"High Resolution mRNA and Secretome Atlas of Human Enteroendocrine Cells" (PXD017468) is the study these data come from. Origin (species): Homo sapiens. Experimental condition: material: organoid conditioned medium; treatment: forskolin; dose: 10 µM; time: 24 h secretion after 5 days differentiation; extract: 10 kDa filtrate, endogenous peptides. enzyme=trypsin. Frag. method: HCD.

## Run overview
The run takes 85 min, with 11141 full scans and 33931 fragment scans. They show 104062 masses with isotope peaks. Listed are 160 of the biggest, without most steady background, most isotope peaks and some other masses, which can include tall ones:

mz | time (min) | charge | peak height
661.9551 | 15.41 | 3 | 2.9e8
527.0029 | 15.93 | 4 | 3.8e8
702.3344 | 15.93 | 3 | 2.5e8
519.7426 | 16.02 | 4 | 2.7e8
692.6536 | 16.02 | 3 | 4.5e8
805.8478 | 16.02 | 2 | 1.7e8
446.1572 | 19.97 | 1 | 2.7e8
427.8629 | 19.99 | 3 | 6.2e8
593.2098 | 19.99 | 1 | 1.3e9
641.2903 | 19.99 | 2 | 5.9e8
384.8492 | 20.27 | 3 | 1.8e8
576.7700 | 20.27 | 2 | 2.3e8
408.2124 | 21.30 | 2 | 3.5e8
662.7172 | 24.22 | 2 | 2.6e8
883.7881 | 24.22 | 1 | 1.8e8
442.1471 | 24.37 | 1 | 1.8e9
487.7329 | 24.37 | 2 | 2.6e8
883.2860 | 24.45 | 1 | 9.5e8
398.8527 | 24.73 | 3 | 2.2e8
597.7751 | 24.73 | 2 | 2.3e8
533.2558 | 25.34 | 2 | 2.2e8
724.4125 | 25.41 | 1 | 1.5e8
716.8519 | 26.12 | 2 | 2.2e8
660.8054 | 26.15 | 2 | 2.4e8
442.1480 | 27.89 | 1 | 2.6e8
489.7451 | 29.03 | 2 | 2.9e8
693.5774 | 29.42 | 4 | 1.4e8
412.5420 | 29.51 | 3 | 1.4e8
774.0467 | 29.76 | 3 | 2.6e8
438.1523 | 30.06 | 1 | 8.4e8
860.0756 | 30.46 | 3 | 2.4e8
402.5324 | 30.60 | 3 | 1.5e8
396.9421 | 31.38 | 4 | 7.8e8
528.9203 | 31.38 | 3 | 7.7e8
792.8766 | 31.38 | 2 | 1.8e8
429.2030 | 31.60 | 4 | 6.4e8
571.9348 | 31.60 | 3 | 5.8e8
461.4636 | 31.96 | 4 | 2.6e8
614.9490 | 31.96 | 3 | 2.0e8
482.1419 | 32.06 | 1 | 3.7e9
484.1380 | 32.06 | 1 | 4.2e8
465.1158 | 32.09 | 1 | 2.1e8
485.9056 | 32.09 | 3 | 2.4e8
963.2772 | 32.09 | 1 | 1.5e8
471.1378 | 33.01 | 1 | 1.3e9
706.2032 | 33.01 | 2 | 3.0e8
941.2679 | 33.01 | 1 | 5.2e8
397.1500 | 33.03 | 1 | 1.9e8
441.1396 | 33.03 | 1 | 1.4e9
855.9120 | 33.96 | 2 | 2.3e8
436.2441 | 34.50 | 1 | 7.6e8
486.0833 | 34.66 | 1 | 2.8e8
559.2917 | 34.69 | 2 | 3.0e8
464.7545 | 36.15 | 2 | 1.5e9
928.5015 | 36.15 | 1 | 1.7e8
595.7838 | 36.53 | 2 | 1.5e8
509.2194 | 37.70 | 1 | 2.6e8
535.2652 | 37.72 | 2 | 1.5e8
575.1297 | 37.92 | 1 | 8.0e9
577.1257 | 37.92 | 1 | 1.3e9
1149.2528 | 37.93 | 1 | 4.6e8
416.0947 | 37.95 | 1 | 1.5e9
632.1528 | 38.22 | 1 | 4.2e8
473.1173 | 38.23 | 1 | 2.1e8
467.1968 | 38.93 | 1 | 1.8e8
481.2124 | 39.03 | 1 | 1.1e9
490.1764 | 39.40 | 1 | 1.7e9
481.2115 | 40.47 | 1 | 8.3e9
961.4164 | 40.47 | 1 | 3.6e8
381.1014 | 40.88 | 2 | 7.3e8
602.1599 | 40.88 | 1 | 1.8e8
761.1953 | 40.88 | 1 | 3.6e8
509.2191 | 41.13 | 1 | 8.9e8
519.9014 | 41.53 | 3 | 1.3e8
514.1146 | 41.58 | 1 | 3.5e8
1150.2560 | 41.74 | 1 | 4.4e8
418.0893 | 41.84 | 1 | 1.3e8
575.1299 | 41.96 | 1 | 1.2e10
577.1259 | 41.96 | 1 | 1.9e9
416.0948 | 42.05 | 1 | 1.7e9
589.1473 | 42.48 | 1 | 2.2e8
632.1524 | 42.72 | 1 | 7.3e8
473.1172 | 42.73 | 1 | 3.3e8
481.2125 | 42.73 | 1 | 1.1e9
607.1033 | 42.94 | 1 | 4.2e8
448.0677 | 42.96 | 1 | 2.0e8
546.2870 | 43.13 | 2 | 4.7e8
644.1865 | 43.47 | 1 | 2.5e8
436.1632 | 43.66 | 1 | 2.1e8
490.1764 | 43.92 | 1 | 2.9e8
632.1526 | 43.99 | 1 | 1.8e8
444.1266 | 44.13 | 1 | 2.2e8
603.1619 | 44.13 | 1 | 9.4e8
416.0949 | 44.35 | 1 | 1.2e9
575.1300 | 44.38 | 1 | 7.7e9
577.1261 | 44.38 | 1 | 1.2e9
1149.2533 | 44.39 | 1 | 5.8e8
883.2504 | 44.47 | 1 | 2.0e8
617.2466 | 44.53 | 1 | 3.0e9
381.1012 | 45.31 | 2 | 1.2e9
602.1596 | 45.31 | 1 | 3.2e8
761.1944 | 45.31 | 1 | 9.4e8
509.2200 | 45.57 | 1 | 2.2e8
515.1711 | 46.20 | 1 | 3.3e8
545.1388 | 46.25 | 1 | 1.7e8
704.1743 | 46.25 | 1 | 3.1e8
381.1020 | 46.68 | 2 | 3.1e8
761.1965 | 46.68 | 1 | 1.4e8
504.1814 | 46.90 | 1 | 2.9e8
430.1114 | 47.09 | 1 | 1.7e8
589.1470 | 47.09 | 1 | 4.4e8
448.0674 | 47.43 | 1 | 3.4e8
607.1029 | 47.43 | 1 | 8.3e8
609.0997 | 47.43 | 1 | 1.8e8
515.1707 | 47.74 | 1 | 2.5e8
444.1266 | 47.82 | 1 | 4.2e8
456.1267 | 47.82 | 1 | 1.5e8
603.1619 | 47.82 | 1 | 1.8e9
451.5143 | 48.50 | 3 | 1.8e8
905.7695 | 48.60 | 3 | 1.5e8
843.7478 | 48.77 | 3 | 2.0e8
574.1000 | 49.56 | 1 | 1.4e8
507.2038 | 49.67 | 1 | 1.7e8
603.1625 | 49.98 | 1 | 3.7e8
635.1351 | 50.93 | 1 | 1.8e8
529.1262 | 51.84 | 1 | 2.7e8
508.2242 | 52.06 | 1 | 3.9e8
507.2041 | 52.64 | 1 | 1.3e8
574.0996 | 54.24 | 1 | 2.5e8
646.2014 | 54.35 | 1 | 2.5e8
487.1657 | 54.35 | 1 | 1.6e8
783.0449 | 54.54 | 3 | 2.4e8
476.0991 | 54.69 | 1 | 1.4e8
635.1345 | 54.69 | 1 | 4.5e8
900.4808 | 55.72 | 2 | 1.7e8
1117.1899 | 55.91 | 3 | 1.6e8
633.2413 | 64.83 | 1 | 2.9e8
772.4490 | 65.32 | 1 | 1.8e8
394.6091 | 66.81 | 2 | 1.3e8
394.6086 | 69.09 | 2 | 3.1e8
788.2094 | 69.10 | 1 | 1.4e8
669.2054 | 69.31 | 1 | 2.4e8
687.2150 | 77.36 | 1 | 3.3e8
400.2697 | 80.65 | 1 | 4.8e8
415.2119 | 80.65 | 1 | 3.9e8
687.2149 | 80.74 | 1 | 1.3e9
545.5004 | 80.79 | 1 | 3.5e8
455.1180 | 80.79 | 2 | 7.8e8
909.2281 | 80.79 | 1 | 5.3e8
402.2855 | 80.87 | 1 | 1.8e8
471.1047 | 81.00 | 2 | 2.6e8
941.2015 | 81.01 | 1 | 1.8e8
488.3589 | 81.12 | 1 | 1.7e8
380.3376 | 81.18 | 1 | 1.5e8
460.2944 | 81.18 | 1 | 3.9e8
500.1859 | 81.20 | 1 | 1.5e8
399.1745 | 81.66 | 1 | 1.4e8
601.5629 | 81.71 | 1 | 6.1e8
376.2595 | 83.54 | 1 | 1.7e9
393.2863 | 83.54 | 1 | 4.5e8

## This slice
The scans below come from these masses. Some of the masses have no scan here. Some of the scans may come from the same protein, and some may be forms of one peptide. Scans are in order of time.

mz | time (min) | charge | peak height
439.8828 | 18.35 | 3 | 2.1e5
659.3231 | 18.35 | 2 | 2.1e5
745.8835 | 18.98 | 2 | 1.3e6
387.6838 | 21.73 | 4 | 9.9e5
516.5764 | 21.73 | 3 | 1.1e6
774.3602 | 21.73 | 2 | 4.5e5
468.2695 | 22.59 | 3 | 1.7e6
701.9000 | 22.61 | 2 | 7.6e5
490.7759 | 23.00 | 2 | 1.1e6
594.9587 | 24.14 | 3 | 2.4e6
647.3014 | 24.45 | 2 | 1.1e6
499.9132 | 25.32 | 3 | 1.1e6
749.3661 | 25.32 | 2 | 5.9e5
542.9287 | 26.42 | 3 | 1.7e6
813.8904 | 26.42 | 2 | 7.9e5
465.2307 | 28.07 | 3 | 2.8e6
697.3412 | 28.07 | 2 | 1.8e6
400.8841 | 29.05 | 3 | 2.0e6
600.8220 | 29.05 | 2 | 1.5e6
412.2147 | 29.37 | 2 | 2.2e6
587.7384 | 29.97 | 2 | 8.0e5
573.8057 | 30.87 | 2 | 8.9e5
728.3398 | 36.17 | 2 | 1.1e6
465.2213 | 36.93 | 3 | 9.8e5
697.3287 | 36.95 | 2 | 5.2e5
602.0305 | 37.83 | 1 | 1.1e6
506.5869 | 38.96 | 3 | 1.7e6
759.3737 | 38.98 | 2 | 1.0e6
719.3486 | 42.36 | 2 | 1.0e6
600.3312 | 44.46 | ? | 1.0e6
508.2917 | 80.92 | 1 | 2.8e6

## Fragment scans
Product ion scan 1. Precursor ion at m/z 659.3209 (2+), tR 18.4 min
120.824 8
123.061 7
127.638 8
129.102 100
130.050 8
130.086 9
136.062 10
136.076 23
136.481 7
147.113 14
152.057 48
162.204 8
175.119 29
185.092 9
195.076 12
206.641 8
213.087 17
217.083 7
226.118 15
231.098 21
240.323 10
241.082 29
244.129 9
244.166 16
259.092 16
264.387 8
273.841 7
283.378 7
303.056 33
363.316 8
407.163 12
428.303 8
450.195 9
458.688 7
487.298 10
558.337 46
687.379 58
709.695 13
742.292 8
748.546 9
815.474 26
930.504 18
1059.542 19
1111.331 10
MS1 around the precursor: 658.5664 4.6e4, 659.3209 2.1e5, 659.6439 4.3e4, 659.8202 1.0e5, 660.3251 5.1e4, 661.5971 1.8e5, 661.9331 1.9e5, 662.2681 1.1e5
Putative peptide: EEEDKEAAQLR
Probability: 99%
From: Elongation factor 1-delta (EEF1D, P29692)
Peak identities:
mz,ion
175.12,y(1)
231.10,a(2)
241.08,b(2)-H2O
259.09,b(2)
407.16,b(7)-H2O^2+
487.30,y(4)
558.34,y(5)
687.38,y(6)
742.29,b(6)-H2O
815.47,y(7)
930.50,y(8)
1059.54,y(9)

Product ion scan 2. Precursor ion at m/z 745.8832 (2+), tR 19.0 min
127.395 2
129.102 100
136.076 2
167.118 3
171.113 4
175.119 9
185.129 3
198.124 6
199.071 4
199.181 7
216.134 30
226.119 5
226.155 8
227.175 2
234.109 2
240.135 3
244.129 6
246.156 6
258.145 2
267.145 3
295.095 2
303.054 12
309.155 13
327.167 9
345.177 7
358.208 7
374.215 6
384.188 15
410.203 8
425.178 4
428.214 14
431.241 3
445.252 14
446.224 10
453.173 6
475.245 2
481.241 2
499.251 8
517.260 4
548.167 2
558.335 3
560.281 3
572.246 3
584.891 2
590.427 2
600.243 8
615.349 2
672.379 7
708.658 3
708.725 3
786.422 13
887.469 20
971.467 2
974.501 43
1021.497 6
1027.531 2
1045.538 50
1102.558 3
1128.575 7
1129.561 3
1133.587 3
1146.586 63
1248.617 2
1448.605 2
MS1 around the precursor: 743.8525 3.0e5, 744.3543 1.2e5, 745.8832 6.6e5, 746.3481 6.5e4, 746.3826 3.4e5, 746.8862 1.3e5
Putative peptide: (+42.01)-SSKTASTNNIAQAR
Probability: 95%
From: Guanine nucleotide-binding protein G(I)/G(S)/G(O) subunit gamma-12 (GNG12, Q9UBI6)
Peak identities:
mz,ion
175.12,y(1)
185.13,IA internal
198.12,SK-H2O internal
199.07,b(2)-H2O
216.13,SK internal
246.16,y(2)
327.17,b(3)-H2O
345.18,b(3)
374.22,y(3)
428.21,b(4)-H2O
445.25,y(4)
446.22,b(4)
499.25,b(5)-H2O
517.26,b(5)
558.34,y(5)
672.38,y(6)
786.42,y(7)
887.47,y(8)
974.50,y(9)
1027.53,y(10)-H2O
1045.54,y(10)
1128.58,y(11)-H2O
1129.56,y(11)-NH3
1146.59,y(11)

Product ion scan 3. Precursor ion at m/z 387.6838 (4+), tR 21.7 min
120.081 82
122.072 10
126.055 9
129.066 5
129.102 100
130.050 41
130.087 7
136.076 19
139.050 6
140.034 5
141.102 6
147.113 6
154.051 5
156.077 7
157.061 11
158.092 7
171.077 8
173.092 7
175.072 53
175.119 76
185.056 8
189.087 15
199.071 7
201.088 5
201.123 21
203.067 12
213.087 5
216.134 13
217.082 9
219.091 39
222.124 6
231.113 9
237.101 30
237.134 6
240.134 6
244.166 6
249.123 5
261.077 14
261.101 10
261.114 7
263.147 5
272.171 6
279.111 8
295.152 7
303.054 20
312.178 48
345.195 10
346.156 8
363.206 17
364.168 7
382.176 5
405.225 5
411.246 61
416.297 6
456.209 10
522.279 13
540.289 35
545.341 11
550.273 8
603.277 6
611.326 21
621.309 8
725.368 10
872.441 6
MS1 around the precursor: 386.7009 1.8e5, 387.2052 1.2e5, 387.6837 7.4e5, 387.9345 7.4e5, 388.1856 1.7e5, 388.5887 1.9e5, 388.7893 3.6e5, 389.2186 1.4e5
Putative peptide: DSESKEFNAEVHR
Probability: 99%
From: Large ribosomal subunit protein uL18 (RPL5, P46777)
Peak identities:
mz,ion
120.08,imm F
158.09,y(1)-NH3
173.09,AE-CO internal
175.07,a(2)
175.12,y(1)
185.06,b(2)-H2O
189.09,SE-CO internal
199.07,SE-H2O internal
201.09,AE internal
203.07,b(2)
216.13,SK internal
217.08,SE internal
237.13,VH internal
295.15,y(2)-NH3
312.18,y(2)
411.25,y(3)
522.28,y(4)-H2O
540.29,y(4)
611.33,y(5)
725.37,y(6)
872.44,y(7)

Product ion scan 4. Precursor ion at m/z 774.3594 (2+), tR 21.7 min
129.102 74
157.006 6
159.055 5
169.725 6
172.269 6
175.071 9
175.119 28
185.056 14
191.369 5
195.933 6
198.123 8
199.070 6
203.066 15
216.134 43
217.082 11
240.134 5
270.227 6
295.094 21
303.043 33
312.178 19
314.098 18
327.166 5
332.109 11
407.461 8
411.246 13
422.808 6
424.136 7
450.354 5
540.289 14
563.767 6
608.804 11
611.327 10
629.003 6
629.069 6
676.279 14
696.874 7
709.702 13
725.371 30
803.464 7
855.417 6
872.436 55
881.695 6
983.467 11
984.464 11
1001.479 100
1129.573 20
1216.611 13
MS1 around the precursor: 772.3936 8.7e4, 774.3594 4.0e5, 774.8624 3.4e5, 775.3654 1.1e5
The same neutral mass as scan 3, at another charge and at about the same time. Recurring here: that scan's b(2), y(1), y(2), y(3), y(4), y(5), y(6) and y(7).
Putative peptide: DSESKEFNAEVHR
Probability: 99%
From: Large ribosomal subunit protein uL18 (RPL5, P46777)
Peak identities:
mz,ion
175.07,a(2)
175.12,y(1)
185.06,b(2)-H2O
198.12,SK-H2O internal
199.07,SE-H2O internal
203.07,b(2)
216.13,SK internal
217.08,SE internal
312.18,y(2)
314.10,b(3)-H2O
332.11,b(3)
411.25,y(3)
540.29,y(4)
608.80,y(10)^2+
611.33,y(5)
676.28,b(6)
725.37,y(6)
855.42,y(7)-NH3
872.44,y(7)
983.47,y(8)-H2O
984.46,y(8)-H2O isotope
1001.48,y(8)
1129.57,y(9)
1216.61,y(10)

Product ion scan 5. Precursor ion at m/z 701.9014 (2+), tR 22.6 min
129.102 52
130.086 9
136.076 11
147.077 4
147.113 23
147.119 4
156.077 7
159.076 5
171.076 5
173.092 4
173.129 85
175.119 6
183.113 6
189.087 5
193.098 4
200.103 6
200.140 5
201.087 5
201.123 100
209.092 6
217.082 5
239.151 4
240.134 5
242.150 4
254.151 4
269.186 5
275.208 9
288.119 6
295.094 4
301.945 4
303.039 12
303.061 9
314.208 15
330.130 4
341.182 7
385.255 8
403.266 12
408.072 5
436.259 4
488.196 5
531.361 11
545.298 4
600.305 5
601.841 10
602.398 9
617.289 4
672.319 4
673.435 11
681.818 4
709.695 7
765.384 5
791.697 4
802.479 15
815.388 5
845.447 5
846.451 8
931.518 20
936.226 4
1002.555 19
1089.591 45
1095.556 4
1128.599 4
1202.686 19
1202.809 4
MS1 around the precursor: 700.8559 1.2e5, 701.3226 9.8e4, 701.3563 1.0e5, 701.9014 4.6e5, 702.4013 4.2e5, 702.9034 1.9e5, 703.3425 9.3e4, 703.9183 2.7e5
Putative peptide: SLLSAEEAAKQKK
Probability: 99%
From: Staphylococcal nuclease domain-containing protein 1 (SND1, Q7KZF4)
Peak identities:
mz,ion
129.10,y(1)-H2O
130.09,y(1)-NH3
147.11,y(1)
159.08,SA internal
173.09,AE-CO internal
173.13,a(2)
183.11,b(2)-H2O
200.14,AK internal
201.09,AE internal
201.12,b(2)
275.21,y(2)
288.12,SAE internal
314.21,b(3)
330.13,AEE internal
385.26,y(3)-H2O
403.27,y(3)
531.36,y(4)
545.30,y(10)^2+
601.84,y(11)^2+
602.40,y(5)
673.44,y(6)
802.48,y(7)
931.52,y(8)
1002.56,y(9)
1089.59,y(10)
1128.60,b(11)

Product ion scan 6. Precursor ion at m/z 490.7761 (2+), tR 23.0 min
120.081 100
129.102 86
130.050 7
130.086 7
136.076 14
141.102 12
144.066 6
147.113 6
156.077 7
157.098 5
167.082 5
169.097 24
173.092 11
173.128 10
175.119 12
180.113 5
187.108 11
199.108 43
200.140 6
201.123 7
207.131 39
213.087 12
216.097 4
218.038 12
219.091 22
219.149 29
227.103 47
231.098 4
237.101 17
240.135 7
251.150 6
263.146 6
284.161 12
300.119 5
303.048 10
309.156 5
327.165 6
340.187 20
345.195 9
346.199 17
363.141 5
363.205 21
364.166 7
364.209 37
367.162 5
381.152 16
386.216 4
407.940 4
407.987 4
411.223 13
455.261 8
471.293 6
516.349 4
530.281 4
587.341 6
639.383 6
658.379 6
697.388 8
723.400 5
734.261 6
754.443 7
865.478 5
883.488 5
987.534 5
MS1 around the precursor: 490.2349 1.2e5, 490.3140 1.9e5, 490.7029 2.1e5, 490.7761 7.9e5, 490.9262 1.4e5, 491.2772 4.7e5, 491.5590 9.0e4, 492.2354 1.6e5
Putative peptide: PELAKSAPAP
Probability: 99%
From: Histone H2B type 1-L (H2BC13, Q99880)
Peak identities:
mz,ion
169.10,y(2)-H2O
187.11,y(2)
199.11,a(2)
227.10,b(2)
284.16,y(3)
340.19,b(3)
411.22,b(4)
697.39,b(7)
754.44,y(8)
865.48,b(9)
883.49,y(9)

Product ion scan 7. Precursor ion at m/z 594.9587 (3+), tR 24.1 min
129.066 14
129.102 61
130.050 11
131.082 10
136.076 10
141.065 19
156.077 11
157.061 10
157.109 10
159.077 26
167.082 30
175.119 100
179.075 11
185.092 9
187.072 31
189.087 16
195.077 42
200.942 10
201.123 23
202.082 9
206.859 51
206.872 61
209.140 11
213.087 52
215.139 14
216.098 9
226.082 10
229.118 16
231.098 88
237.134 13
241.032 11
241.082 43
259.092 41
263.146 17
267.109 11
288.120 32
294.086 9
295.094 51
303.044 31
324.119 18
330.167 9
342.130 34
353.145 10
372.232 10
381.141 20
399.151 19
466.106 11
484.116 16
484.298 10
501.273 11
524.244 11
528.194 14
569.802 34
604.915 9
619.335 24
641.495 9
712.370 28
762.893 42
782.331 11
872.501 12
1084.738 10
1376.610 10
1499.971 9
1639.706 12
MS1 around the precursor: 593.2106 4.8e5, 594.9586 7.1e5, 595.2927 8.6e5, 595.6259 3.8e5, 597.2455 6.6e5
Putative peptide: EETGEVHEEELVARR
Probability: 99%
From: Neurotensin/neuromedin N (NTS, P30990)
Peak identities:
mz,ion
157.11,y(1)-H2O
175.12,y(1)
231.10,a(2)
241.08,b(2)-H2O
259.09,b(2)
288.12,ETG internal
342.13,b(3)-H2O
372.23,y(6)^2+
399.15,b(4)-H2O
484.30,y(4)-NH3
501.27,y(8)^2+
528.19,b(5)-H2O
569.80,y(9)^2+
619.34,y(10)^2+
712.37,y(12)^2+
762.89,y(13)^2+
782.33,b(7)
872.50,y(7)

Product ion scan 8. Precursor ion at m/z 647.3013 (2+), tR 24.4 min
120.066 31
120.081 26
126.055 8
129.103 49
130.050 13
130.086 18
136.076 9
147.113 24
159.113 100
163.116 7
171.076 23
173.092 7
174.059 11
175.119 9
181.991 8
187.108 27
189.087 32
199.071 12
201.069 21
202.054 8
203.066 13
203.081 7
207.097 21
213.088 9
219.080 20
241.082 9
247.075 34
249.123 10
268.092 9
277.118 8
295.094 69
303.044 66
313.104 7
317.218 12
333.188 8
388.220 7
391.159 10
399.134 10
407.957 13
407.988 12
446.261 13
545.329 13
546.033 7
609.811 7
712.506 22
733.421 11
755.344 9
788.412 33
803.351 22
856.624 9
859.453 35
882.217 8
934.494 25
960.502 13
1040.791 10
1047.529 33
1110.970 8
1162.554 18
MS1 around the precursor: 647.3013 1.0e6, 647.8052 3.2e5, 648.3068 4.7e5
Putative peptide: MDSTANEVEAVK
Probability: 90%
From: Protein disulfide-isomerase (P4HB, P07237)
Peak identities:
mz,ion
129.10,y(1)-H2O
130.09,y(1)-NH3
147.11,y(1)
219.08,a(2)
247.08,b(2)
317.22,y(3)
446.26,y(4)
545.33,y(5)
788.41,y(7)
859.45,y(8)
960.50,y(9)
1047.53,y(10)
1162.55,y(11)

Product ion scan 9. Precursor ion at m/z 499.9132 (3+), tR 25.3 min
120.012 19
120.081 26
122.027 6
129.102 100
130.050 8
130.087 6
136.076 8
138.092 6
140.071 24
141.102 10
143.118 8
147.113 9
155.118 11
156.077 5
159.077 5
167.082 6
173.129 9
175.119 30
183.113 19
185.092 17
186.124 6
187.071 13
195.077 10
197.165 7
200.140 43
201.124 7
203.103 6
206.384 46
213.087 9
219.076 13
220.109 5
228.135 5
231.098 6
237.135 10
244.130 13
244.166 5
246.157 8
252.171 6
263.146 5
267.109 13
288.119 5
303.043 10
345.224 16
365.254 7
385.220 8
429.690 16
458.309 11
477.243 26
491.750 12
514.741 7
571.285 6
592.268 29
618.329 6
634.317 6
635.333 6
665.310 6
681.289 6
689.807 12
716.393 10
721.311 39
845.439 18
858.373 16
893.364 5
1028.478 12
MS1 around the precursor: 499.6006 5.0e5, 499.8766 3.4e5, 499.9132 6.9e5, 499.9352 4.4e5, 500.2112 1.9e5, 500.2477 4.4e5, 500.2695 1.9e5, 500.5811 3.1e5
Putative peptide: ETGEVHEEELVAR
Probability: 99%
From: Neurotensin/neuromedin N (NTS, P30990)
Peak identities:
mz,ion
175.12,y(1)
203.10,a(2)
213.09,b(2)-H2O
231.10,b(2)
246.16,y(2)
288.12,b(3)
345.22,y(3)
458.31,y(4)
491.75,y(8)^2+
634.32,y(11)^2+
716.39,y(6)
845.44,y(7)
893.36,b(8)-H2O

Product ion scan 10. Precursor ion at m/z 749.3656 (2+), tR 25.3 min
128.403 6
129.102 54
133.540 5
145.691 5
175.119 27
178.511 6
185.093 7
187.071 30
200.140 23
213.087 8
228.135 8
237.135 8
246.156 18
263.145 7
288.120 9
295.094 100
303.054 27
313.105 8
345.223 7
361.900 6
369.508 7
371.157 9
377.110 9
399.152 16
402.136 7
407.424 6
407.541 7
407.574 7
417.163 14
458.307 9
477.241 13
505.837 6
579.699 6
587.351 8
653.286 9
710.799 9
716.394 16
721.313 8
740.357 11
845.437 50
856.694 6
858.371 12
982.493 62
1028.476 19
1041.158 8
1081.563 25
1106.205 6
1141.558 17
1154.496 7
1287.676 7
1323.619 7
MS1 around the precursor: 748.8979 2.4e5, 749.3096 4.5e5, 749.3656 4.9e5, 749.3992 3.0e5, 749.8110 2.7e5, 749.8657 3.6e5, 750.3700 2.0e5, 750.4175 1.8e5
The same neutral mass as scan 9, in a different charge state and at about the same time. Recurring here: that scan's b(3), y(1), y(2), y(3), y(4), y(6) and y(7).
Putative peptide: ETGEVHEEELVAR
Probability: 99%
From: Neurotensin/neuromedin N (NTS, P30990)
Peak identities:
mz,ion
175.12,y(1)
213.09,b(2)-H2O
246.16,y(2)
288.12,b(3)
345.22,y(3)
399.15,b(4)-H2O
417.16,b(4)
458.31,y(4)
587.35,y(5)
653.29,b(6)
716.39,y(6)
740.36,p-H2O^2+
845.44,y(7)
982.49,y(8)
1081.56,y(9)
1323.62,b(12)

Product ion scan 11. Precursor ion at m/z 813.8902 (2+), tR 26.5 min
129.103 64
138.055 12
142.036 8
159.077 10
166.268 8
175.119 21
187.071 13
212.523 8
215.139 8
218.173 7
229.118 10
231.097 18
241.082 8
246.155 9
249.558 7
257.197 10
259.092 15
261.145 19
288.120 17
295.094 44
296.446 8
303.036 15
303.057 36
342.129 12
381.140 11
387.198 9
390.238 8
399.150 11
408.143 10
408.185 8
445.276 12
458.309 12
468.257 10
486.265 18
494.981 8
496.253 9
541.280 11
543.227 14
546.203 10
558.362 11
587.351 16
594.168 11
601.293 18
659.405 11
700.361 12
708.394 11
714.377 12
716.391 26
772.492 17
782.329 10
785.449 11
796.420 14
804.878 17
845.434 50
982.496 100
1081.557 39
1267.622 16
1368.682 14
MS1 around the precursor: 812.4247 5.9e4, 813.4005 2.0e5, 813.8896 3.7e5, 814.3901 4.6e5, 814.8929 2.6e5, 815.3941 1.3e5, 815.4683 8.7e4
Against scan 9, the neutral mass is about 129.05 Da heavier. The peaks in common include scan 9's y(1), y(2), y(4), y(6) and y(7).
Putative peptide: EETGEVHEEELVAR
Probability: 99%
From: Neurotensin/neuromedin N (NTS, P30990)
Peak identities:
mz,ion
159.08,TG internal
175.12,y(1)
187.07,GE internal
229.12,EV internal
231.10,a(2)
241.08,b(2)-H2O
246.16,y(2)
259.09,b(2)
288.12,ETG internal
342.13,b(3)-H2O
399.15,b(4)-H2O
458.31,y(4)
541.28,y(9)^2+
546.20,b(5)
587.35,y(5)
716.39,y(6)
782.33,b(7)
804.88,p-H2O^2+
845.43,y(7)
982.50,y(8)
1081.56,y(9)
1267.62,y(11)
1368.68,y(12)

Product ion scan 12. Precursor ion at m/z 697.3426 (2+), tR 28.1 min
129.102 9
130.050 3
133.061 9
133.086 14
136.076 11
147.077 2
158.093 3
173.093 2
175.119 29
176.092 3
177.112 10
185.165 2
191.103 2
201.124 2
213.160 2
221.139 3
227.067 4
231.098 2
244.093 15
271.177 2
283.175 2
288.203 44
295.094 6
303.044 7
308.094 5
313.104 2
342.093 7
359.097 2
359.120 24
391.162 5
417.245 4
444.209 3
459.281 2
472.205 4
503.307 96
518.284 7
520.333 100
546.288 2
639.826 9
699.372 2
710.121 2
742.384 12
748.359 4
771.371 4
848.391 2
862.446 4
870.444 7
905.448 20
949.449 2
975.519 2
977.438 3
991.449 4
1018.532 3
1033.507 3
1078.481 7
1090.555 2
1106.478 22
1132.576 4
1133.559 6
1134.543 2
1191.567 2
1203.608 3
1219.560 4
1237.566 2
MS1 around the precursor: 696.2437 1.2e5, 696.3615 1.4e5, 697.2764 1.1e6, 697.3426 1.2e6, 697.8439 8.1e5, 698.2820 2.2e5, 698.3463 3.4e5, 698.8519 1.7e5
Putative peptide: DQDIYGREELR
Probability: 99%
From: Serpin H1 (SERPINH1, P50454)
Peak identities:
mz,ion
136.08,imm Y
158.09,y(1)-NH3
175.12,y(1)
227.07,b(2)-NH3
244.09,b(2)
271.18,y(2)-NH3
288.20,y(2)
342.09,b(3)-NH3
359.12,b(3)
417.25,y(3)
444.21,a(4)
472.21,b(4)
518.28,y(8)^2+
546.29,y(4)
639.83,y(10)^2+
742.38,y(6)-NH3
848.39,b(7)
905.45,y(7)-NH3
977.44,b(8)
1018.53,y(8)-NH3
1078.48,a(9)
1106.48,b(9)
1132.58,y(9)-H2O
1133.56,y(9)-NH3
1191.57,a(10)
1219.56,b(10)

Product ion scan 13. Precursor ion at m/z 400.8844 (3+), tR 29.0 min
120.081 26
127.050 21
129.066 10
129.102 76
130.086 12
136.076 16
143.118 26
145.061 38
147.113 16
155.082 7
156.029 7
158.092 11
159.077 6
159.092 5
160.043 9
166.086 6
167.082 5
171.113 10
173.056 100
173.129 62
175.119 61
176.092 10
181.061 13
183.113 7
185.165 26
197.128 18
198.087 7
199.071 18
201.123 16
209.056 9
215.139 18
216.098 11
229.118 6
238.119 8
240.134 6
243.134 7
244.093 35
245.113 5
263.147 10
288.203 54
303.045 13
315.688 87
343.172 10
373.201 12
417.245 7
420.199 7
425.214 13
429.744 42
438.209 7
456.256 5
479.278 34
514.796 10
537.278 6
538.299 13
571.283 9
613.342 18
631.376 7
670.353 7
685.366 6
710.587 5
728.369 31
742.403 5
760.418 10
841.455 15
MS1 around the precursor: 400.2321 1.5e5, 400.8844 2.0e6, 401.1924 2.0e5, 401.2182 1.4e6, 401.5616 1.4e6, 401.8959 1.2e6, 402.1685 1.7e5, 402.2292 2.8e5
Putative peptide: DGAVLDGRELR
Probability: 99%
From: Serine/arginine-rich splicing factor 2 (SRSF2, Q01130)
Peak identities:
mz,ion
129.07,GA internal
143.12,AV-CO internal
145.06,a(2)
158.09,y(1)-NH3
171.11,AV internal
173.06,b(2)
175.12,y(1)
201.12,LD-CO internal
215.14,EL-CO internal
216.10,a(3)
229.12,LD internal
243.13,EL internal
244.09,b(3)
288.20,y(2)
315.69,y(5)^2+
343.17,GRE internal
373.20,y(6)^2+
417.25,y(3)
429.74,y(7)^2+
456.26,GREL internal
479.28,y(8)^2+
514.80,y(9)^2+
613.34,y(5)-NH3
728.37,y(6)-NH3
841.46,y(7)-NH3

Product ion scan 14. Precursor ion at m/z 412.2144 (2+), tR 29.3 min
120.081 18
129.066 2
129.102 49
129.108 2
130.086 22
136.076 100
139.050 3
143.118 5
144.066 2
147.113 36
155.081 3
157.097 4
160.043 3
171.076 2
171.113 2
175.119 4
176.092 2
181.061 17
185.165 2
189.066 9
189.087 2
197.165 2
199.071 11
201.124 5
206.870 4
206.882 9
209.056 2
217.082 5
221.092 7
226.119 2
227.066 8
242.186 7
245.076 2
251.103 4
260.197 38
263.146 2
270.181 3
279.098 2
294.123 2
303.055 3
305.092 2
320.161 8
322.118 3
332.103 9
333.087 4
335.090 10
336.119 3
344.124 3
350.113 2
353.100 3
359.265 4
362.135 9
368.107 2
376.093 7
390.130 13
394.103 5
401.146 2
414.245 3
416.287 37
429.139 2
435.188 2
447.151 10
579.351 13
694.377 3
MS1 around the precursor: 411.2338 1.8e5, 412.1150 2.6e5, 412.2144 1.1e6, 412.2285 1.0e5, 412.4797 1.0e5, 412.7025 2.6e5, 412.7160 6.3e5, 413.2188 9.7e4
Putative peptide: EDYGVLK
Probability: 99%
From: Peroxiredoxin-2 (PRDX2, P32119) (or a close relative)
Peak identities:
mz,ion
129.10,y(1)-H2O
130.09,y(1)-NH3
136.08,imm Y
147.11,y(1)
157.10,GV internal
217.08,a(2)
221.09,YG internal
227.07,b(2)-H2O
242.19,y(2)-H2O
245.08,b(2)
251.10,DY-CO internal
260.20,y(2)
270.18,GVL internal
279.10,DY internal
320.16,YGV internal
336.12,DYG internal
359.27,y(3)
390.13,b(3)-H2O
416.29,y(4)
435.19,DYGV internal
447.15,b(4)-H2O
579.35,y(5)
694.38,y(6)

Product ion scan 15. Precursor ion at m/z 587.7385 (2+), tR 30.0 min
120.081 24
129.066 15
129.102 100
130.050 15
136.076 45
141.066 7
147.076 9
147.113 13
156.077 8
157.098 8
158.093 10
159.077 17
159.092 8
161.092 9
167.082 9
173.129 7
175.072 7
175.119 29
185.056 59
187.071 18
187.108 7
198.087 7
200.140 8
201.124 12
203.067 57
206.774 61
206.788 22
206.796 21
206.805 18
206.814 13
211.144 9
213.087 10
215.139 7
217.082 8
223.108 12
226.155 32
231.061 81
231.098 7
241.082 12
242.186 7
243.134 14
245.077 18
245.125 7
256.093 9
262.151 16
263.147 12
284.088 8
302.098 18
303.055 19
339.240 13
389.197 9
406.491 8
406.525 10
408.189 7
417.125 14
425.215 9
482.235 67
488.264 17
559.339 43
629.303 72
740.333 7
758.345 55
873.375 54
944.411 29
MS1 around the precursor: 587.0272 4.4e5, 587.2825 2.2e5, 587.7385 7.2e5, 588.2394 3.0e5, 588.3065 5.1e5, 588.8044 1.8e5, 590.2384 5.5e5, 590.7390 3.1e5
Putative peptide: DDADEFGYSR
Probability: 99%
From: Staphylococcal nuclease domain-containing protein 1 (SND1, Q7KZF4)
Peak identities:
mz,ion
120.08,imm F
136.08,imm Y
158.09,y(1)-NH3
159.08,DA-CO internal
175.12,y(1)
187.07,DA internal
203.07,a(2)
217.08,DE-CO internal
231.06,b(2)
245.08,DE internal
245.13,y(2)-NH3
262.15,y(2)
284.09,b(3)-H2O
302.10,b(3)
408.19,y(3)-NH3
417.13,b(4)
425.22,y(3)
482.24,y(4)
629.30,y(5)
740.33,y(6)-H2O
758.35,y(6)
873.38,y(7)
944.41,y(8)

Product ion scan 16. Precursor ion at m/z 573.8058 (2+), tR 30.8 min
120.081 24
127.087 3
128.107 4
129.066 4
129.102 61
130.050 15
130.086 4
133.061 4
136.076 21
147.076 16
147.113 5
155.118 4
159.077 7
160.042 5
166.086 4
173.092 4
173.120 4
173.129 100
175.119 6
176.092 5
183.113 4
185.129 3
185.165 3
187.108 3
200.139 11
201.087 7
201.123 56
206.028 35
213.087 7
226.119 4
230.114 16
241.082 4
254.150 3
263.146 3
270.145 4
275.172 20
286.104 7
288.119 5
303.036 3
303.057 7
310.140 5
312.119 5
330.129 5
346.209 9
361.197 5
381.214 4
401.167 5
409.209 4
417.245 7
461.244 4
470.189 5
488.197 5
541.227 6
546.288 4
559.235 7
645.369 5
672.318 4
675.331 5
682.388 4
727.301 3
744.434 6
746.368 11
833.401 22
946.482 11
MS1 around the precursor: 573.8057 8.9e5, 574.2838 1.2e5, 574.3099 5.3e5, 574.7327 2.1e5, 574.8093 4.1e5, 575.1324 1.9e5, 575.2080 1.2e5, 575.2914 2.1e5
Compared with scan 5, this peptide measures about 256.19 Da lighter. Shared peaks include scan 5's b(2). Shifted by that mass: that scan's y(3) to 147.08 (y(1) here), y(4) to 275.17 (y(2) here), y(5) to 346.21 (y(3) here), y(6) to 417.25 (y(4) here), y(7) to 546.29 (y(5) here).
Putative peptide: SLLSAEEAAKQ
Probability: 99%
From: Staphylococcal nuclease domain-containing protein 1 (SND1, Q7KZF4)
Peak identities:
mz,ion
129.07,y(1)-H2O
130.05,y(1)-NH3
147.08,y(1)
159.08,SA internal
173.09,AE-CO internal
173.13,a(2)
183.11,b(2)-H2O
200.14,AK internal
201.09,AE internal
201.12,b(2)
275.17,y(2)
288.12,SAE internal
312.12,AEE-H2O internal
330.13,AEE internal
346.21,y(3)
401.17,AEEA internal
417.25,y(4)
546.29,y(5)
675.33,y(6)
746.37,y(7)
833.40,y(8)
946.48,y(9)

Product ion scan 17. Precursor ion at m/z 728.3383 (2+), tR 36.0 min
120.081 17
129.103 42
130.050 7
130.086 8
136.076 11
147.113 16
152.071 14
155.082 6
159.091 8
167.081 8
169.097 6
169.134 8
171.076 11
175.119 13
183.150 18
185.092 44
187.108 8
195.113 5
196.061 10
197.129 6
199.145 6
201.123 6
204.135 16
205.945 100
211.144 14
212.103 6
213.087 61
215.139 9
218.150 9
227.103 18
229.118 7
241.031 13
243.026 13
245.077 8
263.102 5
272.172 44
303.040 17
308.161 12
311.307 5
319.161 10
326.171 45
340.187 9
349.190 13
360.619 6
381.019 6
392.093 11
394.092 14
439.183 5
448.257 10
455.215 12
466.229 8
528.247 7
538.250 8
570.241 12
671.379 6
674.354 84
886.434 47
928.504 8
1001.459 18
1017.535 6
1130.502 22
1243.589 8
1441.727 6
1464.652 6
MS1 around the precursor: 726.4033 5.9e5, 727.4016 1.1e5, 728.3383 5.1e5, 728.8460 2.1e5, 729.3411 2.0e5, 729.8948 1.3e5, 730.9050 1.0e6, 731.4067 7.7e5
Putative peptide: DPIEDPDPEVMAK
Probability: 99%
From: Heterogeneous nuclear ribonucleoprotein Q (SYNCRIP, O60506)
Peak identities:
mz,ion
129.10,y(1)-H2O
130.09,y(1)-NH3
147.11,y(1)
183.15,PI-CO internal
185.09,a(2)
201.12,y(2)-NH3
211.14,PI internal
213.09,b(2)
218.15,y(2)
227.10,PE internal
229.12,EV internal
245.08,ED internal
308.16,b(3)-H2O
326.17,b(3)
340.19,PIE internal
349.19,y(3)
439.18,PDPE internal
448.26,y(4)
455.22,b(4)
528.25,PEVMA internal
538.25,PDPEV internal
570.24,b(5)
674.35,y(6)
886.43,y(8)
1001.46,y(9)
1130.50,y(10)
1243.59,y(11)

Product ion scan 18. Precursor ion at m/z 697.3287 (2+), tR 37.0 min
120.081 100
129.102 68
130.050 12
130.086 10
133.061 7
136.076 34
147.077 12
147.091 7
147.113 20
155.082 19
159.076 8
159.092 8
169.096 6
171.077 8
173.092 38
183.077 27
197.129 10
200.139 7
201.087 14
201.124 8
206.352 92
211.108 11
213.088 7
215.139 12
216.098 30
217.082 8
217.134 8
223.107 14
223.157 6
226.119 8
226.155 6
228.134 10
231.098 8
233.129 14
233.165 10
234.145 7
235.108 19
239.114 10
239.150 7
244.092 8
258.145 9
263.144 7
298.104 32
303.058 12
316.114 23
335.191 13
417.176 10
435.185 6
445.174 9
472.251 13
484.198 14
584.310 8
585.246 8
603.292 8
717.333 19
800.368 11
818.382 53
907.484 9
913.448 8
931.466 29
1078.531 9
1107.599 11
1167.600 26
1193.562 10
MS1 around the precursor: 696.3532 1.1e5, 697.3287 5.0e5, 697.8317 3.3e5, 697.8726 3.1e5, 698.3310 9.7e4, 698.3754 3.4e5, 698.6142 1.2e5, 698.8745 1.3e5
Putative peptide: EADFLTNMHTSK
Probability: 99%
From: Neurotensin/neuromedin N (NTS, P30990)
Peak identities:
mz,ion
120.08,imm F
129.10,y(1)-H2O
130.09,y(1)-NH3
147.11,y(1)
173.09,a(2)
183.08,b(2)-H2O
197.13,LT-H2O internal
201.09,b(2)
215.14,LT internal
216.10,TN internal
234.15,y(2)
239.11,HT internal
298.10,b(3)-H2O
316.11,b(3)
335.19,y(3)
445.17,b(4)-H2O
472.25,y(4)
484.20,TNMH internal
603.29,y(5)
717.33,y(6)
800.37,y(7)-H2O
818.38,y(7)
913.45,y(8)-H2O
931.47,y(8)
1078.53,y(9)
1193.56,y(10)

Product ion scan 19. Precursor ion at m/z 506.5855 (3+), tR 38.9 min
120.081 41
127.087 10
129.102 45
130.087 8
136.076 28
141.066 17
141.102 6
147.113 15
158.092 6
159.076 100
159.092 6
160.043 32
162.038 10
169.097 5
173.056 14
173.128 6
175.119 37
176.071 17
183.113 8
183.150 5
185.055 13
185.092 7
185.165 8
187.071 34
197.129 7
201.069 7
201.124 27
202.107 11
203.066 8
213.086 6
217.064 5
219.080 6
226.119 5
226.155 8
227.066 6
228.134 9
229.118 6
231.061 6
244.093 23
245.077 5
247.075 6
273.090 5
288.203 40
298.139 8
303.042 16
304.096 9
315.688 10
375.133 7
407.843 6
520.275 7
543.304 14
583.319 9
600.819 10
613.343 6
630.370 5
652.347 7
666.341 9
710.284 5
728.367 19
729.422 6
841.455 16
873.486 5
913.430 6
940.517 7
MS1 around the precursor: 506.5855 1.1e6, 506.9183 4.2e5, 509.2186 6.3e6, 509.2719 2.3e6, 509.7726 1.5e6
Compared with scan 13, the neutral mass is about 317.10 Da heavier. Recurring here: scan 13's y(1), y(2) and y(5)^2+.
Putative peptide: DAMDGAVLDGRELR
Probability: 90%
From: Serine/arginine-rich splicing factor 2 (SRSF2, Q01130)
Peak identities:
mz,ion
158.09,y(1)-NH3
159.08,a(2)
175.12,y(1)
187.07,b(2)
228.13,GAV internal
244.09,DGA internal
288.20,y(2)
304.10,MDG internal
315.69,y(5)^2+
375.13,AMDG internal
543.30,y(10)^2+
600.82,y(11)^2+
613.34,y(5)-NH3
630.37,y(5)
666.34,y(12)^2+
728.37,y(6)-NH3
841.46,y(7)-NH3
940.52,y(8)-NH3

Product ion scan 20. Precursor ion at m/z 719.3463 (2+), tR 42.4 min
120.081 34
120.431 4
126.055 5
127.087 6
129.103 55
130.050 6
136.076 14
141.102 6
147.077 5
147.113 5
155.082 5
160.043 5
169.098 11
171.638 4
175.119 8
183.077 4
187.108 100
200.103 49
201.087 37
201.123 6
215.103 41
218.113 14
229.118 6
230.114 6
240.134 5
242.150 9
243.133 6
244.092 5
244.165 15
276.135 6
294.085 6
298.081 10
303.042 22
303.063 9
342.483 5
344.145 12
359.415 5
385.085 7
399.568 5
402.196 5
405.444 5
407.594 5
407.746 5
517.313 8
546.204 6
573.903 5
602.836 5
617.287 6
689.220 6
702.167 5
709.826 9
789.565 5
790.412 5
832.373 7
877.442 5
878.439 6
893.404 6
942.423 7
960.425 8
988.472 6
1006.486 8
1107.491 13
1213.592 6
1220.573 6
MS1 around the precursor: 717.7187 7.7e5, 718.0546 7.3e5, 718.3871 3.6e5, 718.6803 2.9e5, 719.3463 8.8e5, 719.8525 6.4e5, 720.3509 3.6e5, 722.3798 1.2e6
Putative peptide: DVESDSAKQFLQA
Probability: 99%
From: Protein disulfide-isomerase (P4HB, P07237)
Peak identities:
mz,ion
120.08,imm F
187.11,a(2)
200.10,y(2)-H2O
201.09,y(2)-NH3
215.10,b(2)
218.11,y(2)
344.15,b(3)
402.20,DSAK internal
517.31,KQFL internal
546.20,b(5)
832.37,b(8)
942.42,b(9)-H2O
960.43,b(9)
1107.49,b(10)
1220.57,b(11)

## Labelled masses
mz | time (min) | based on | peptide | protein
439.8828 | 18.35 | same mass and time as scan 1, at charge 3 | EEEDKEAAQLR | EEF1D
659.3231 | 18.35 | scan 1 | EEEDKEAAQLR | EEF1D
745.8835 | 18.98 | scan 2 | (+42.01)-SSKTASTNNIAQAR | GNG12
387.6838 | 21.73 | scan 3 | DSESKEFNAEVHR | RPL5
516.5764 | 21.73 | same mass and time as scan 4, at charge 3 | DSESKEFNAEVHR | RPL5
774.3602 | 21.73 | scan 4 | DSESKEFNAEVHR | RPL5
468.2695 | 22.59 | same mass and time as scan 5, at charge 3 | SLLSAEEAAKQKK | SND1
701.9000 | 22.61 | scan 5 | SLLSAEEAAKQKK | SND1
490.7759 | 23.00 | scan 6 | PELAKSAPAP | H2BC13
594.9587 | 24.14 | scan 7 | EETGEVHEEELVARR | NTS
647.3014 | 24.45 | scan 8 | MDSTANEVEAVK | P4HB
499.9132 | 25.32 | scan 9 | ETGEVHEEELVAR | NTS
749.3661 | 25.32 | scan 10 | ETGEVHEEELVAR | NTS
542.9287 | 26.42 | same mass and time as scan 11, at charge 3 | EETGEVHEEELVAR | NTS
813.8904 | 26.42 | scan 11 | EETGEVHEEELVAR | NTS
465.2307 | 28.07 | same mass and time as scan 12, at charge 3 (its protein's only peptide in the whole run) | DQDIYGREELR | SERPINH1 (rests on one peptide)
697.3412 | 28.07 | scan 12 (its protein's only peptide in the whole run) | DQDIYGREELR | SERPINH1 (rests on one peptide)
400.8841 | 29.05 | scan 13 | DGAVLDGRELR | SRSF2
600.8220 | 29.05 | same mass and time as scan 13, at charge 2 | DGAVLDGRELR | SRSF2
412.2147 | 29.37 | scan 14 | EDYGVLK | PRDX2 (or a close relative)
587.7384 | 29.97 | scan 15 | DDADEFGYSR | SND1
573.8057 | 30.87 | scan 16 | SLLSAEEAAKQ | SND1
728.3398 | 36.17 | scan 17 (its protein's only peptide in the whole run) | DPIEDPDPEVMAK | SYNCRIP (rests on one peptide)
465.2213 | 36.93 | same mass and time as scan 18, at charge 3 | EADFLTNMHTSK | NTS
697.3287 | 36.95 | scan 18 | EADFLTNMHTSK | NTS
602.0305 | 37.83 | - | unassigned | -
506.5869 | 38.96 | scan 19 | DAMDGAVLDGRELR | SRSF2
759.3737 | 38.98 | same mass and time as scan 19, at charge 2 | DAMDGAVLDGRELR | SRSF2
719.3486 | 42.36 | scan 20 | DVESDSAKQFLQA | P4HB
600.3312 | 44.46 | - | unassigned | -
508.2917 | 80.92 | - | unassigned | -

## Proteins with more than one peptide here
- Scans 5, 15 and 16: 3 peptides of Staphylococcal nuclease domain-containing protein 1 (SND1, Q7KZF4). These scans cover residues 642-654 and 901-910 of its 910 residues.
- Scans 7, 9, 10, 11 and 18: 4 peptides of Neurotensin/neuromedin N (NTS, P30990). These scans cover residues 34-45 and 73-87 of its 170 residues.
- Scans 8 and 20: 2 peptides of Protein disulfide-isomerase (P4HB, P07237). These scans cover residues 163-175 and 425-436 of its 508 residues.
- Scans 13 and 19: 2 peptides of Serine/arginine-rich splicing factor 2 (SRSF2, Q01130). These scans cover residues 73-86 of its 221 residues.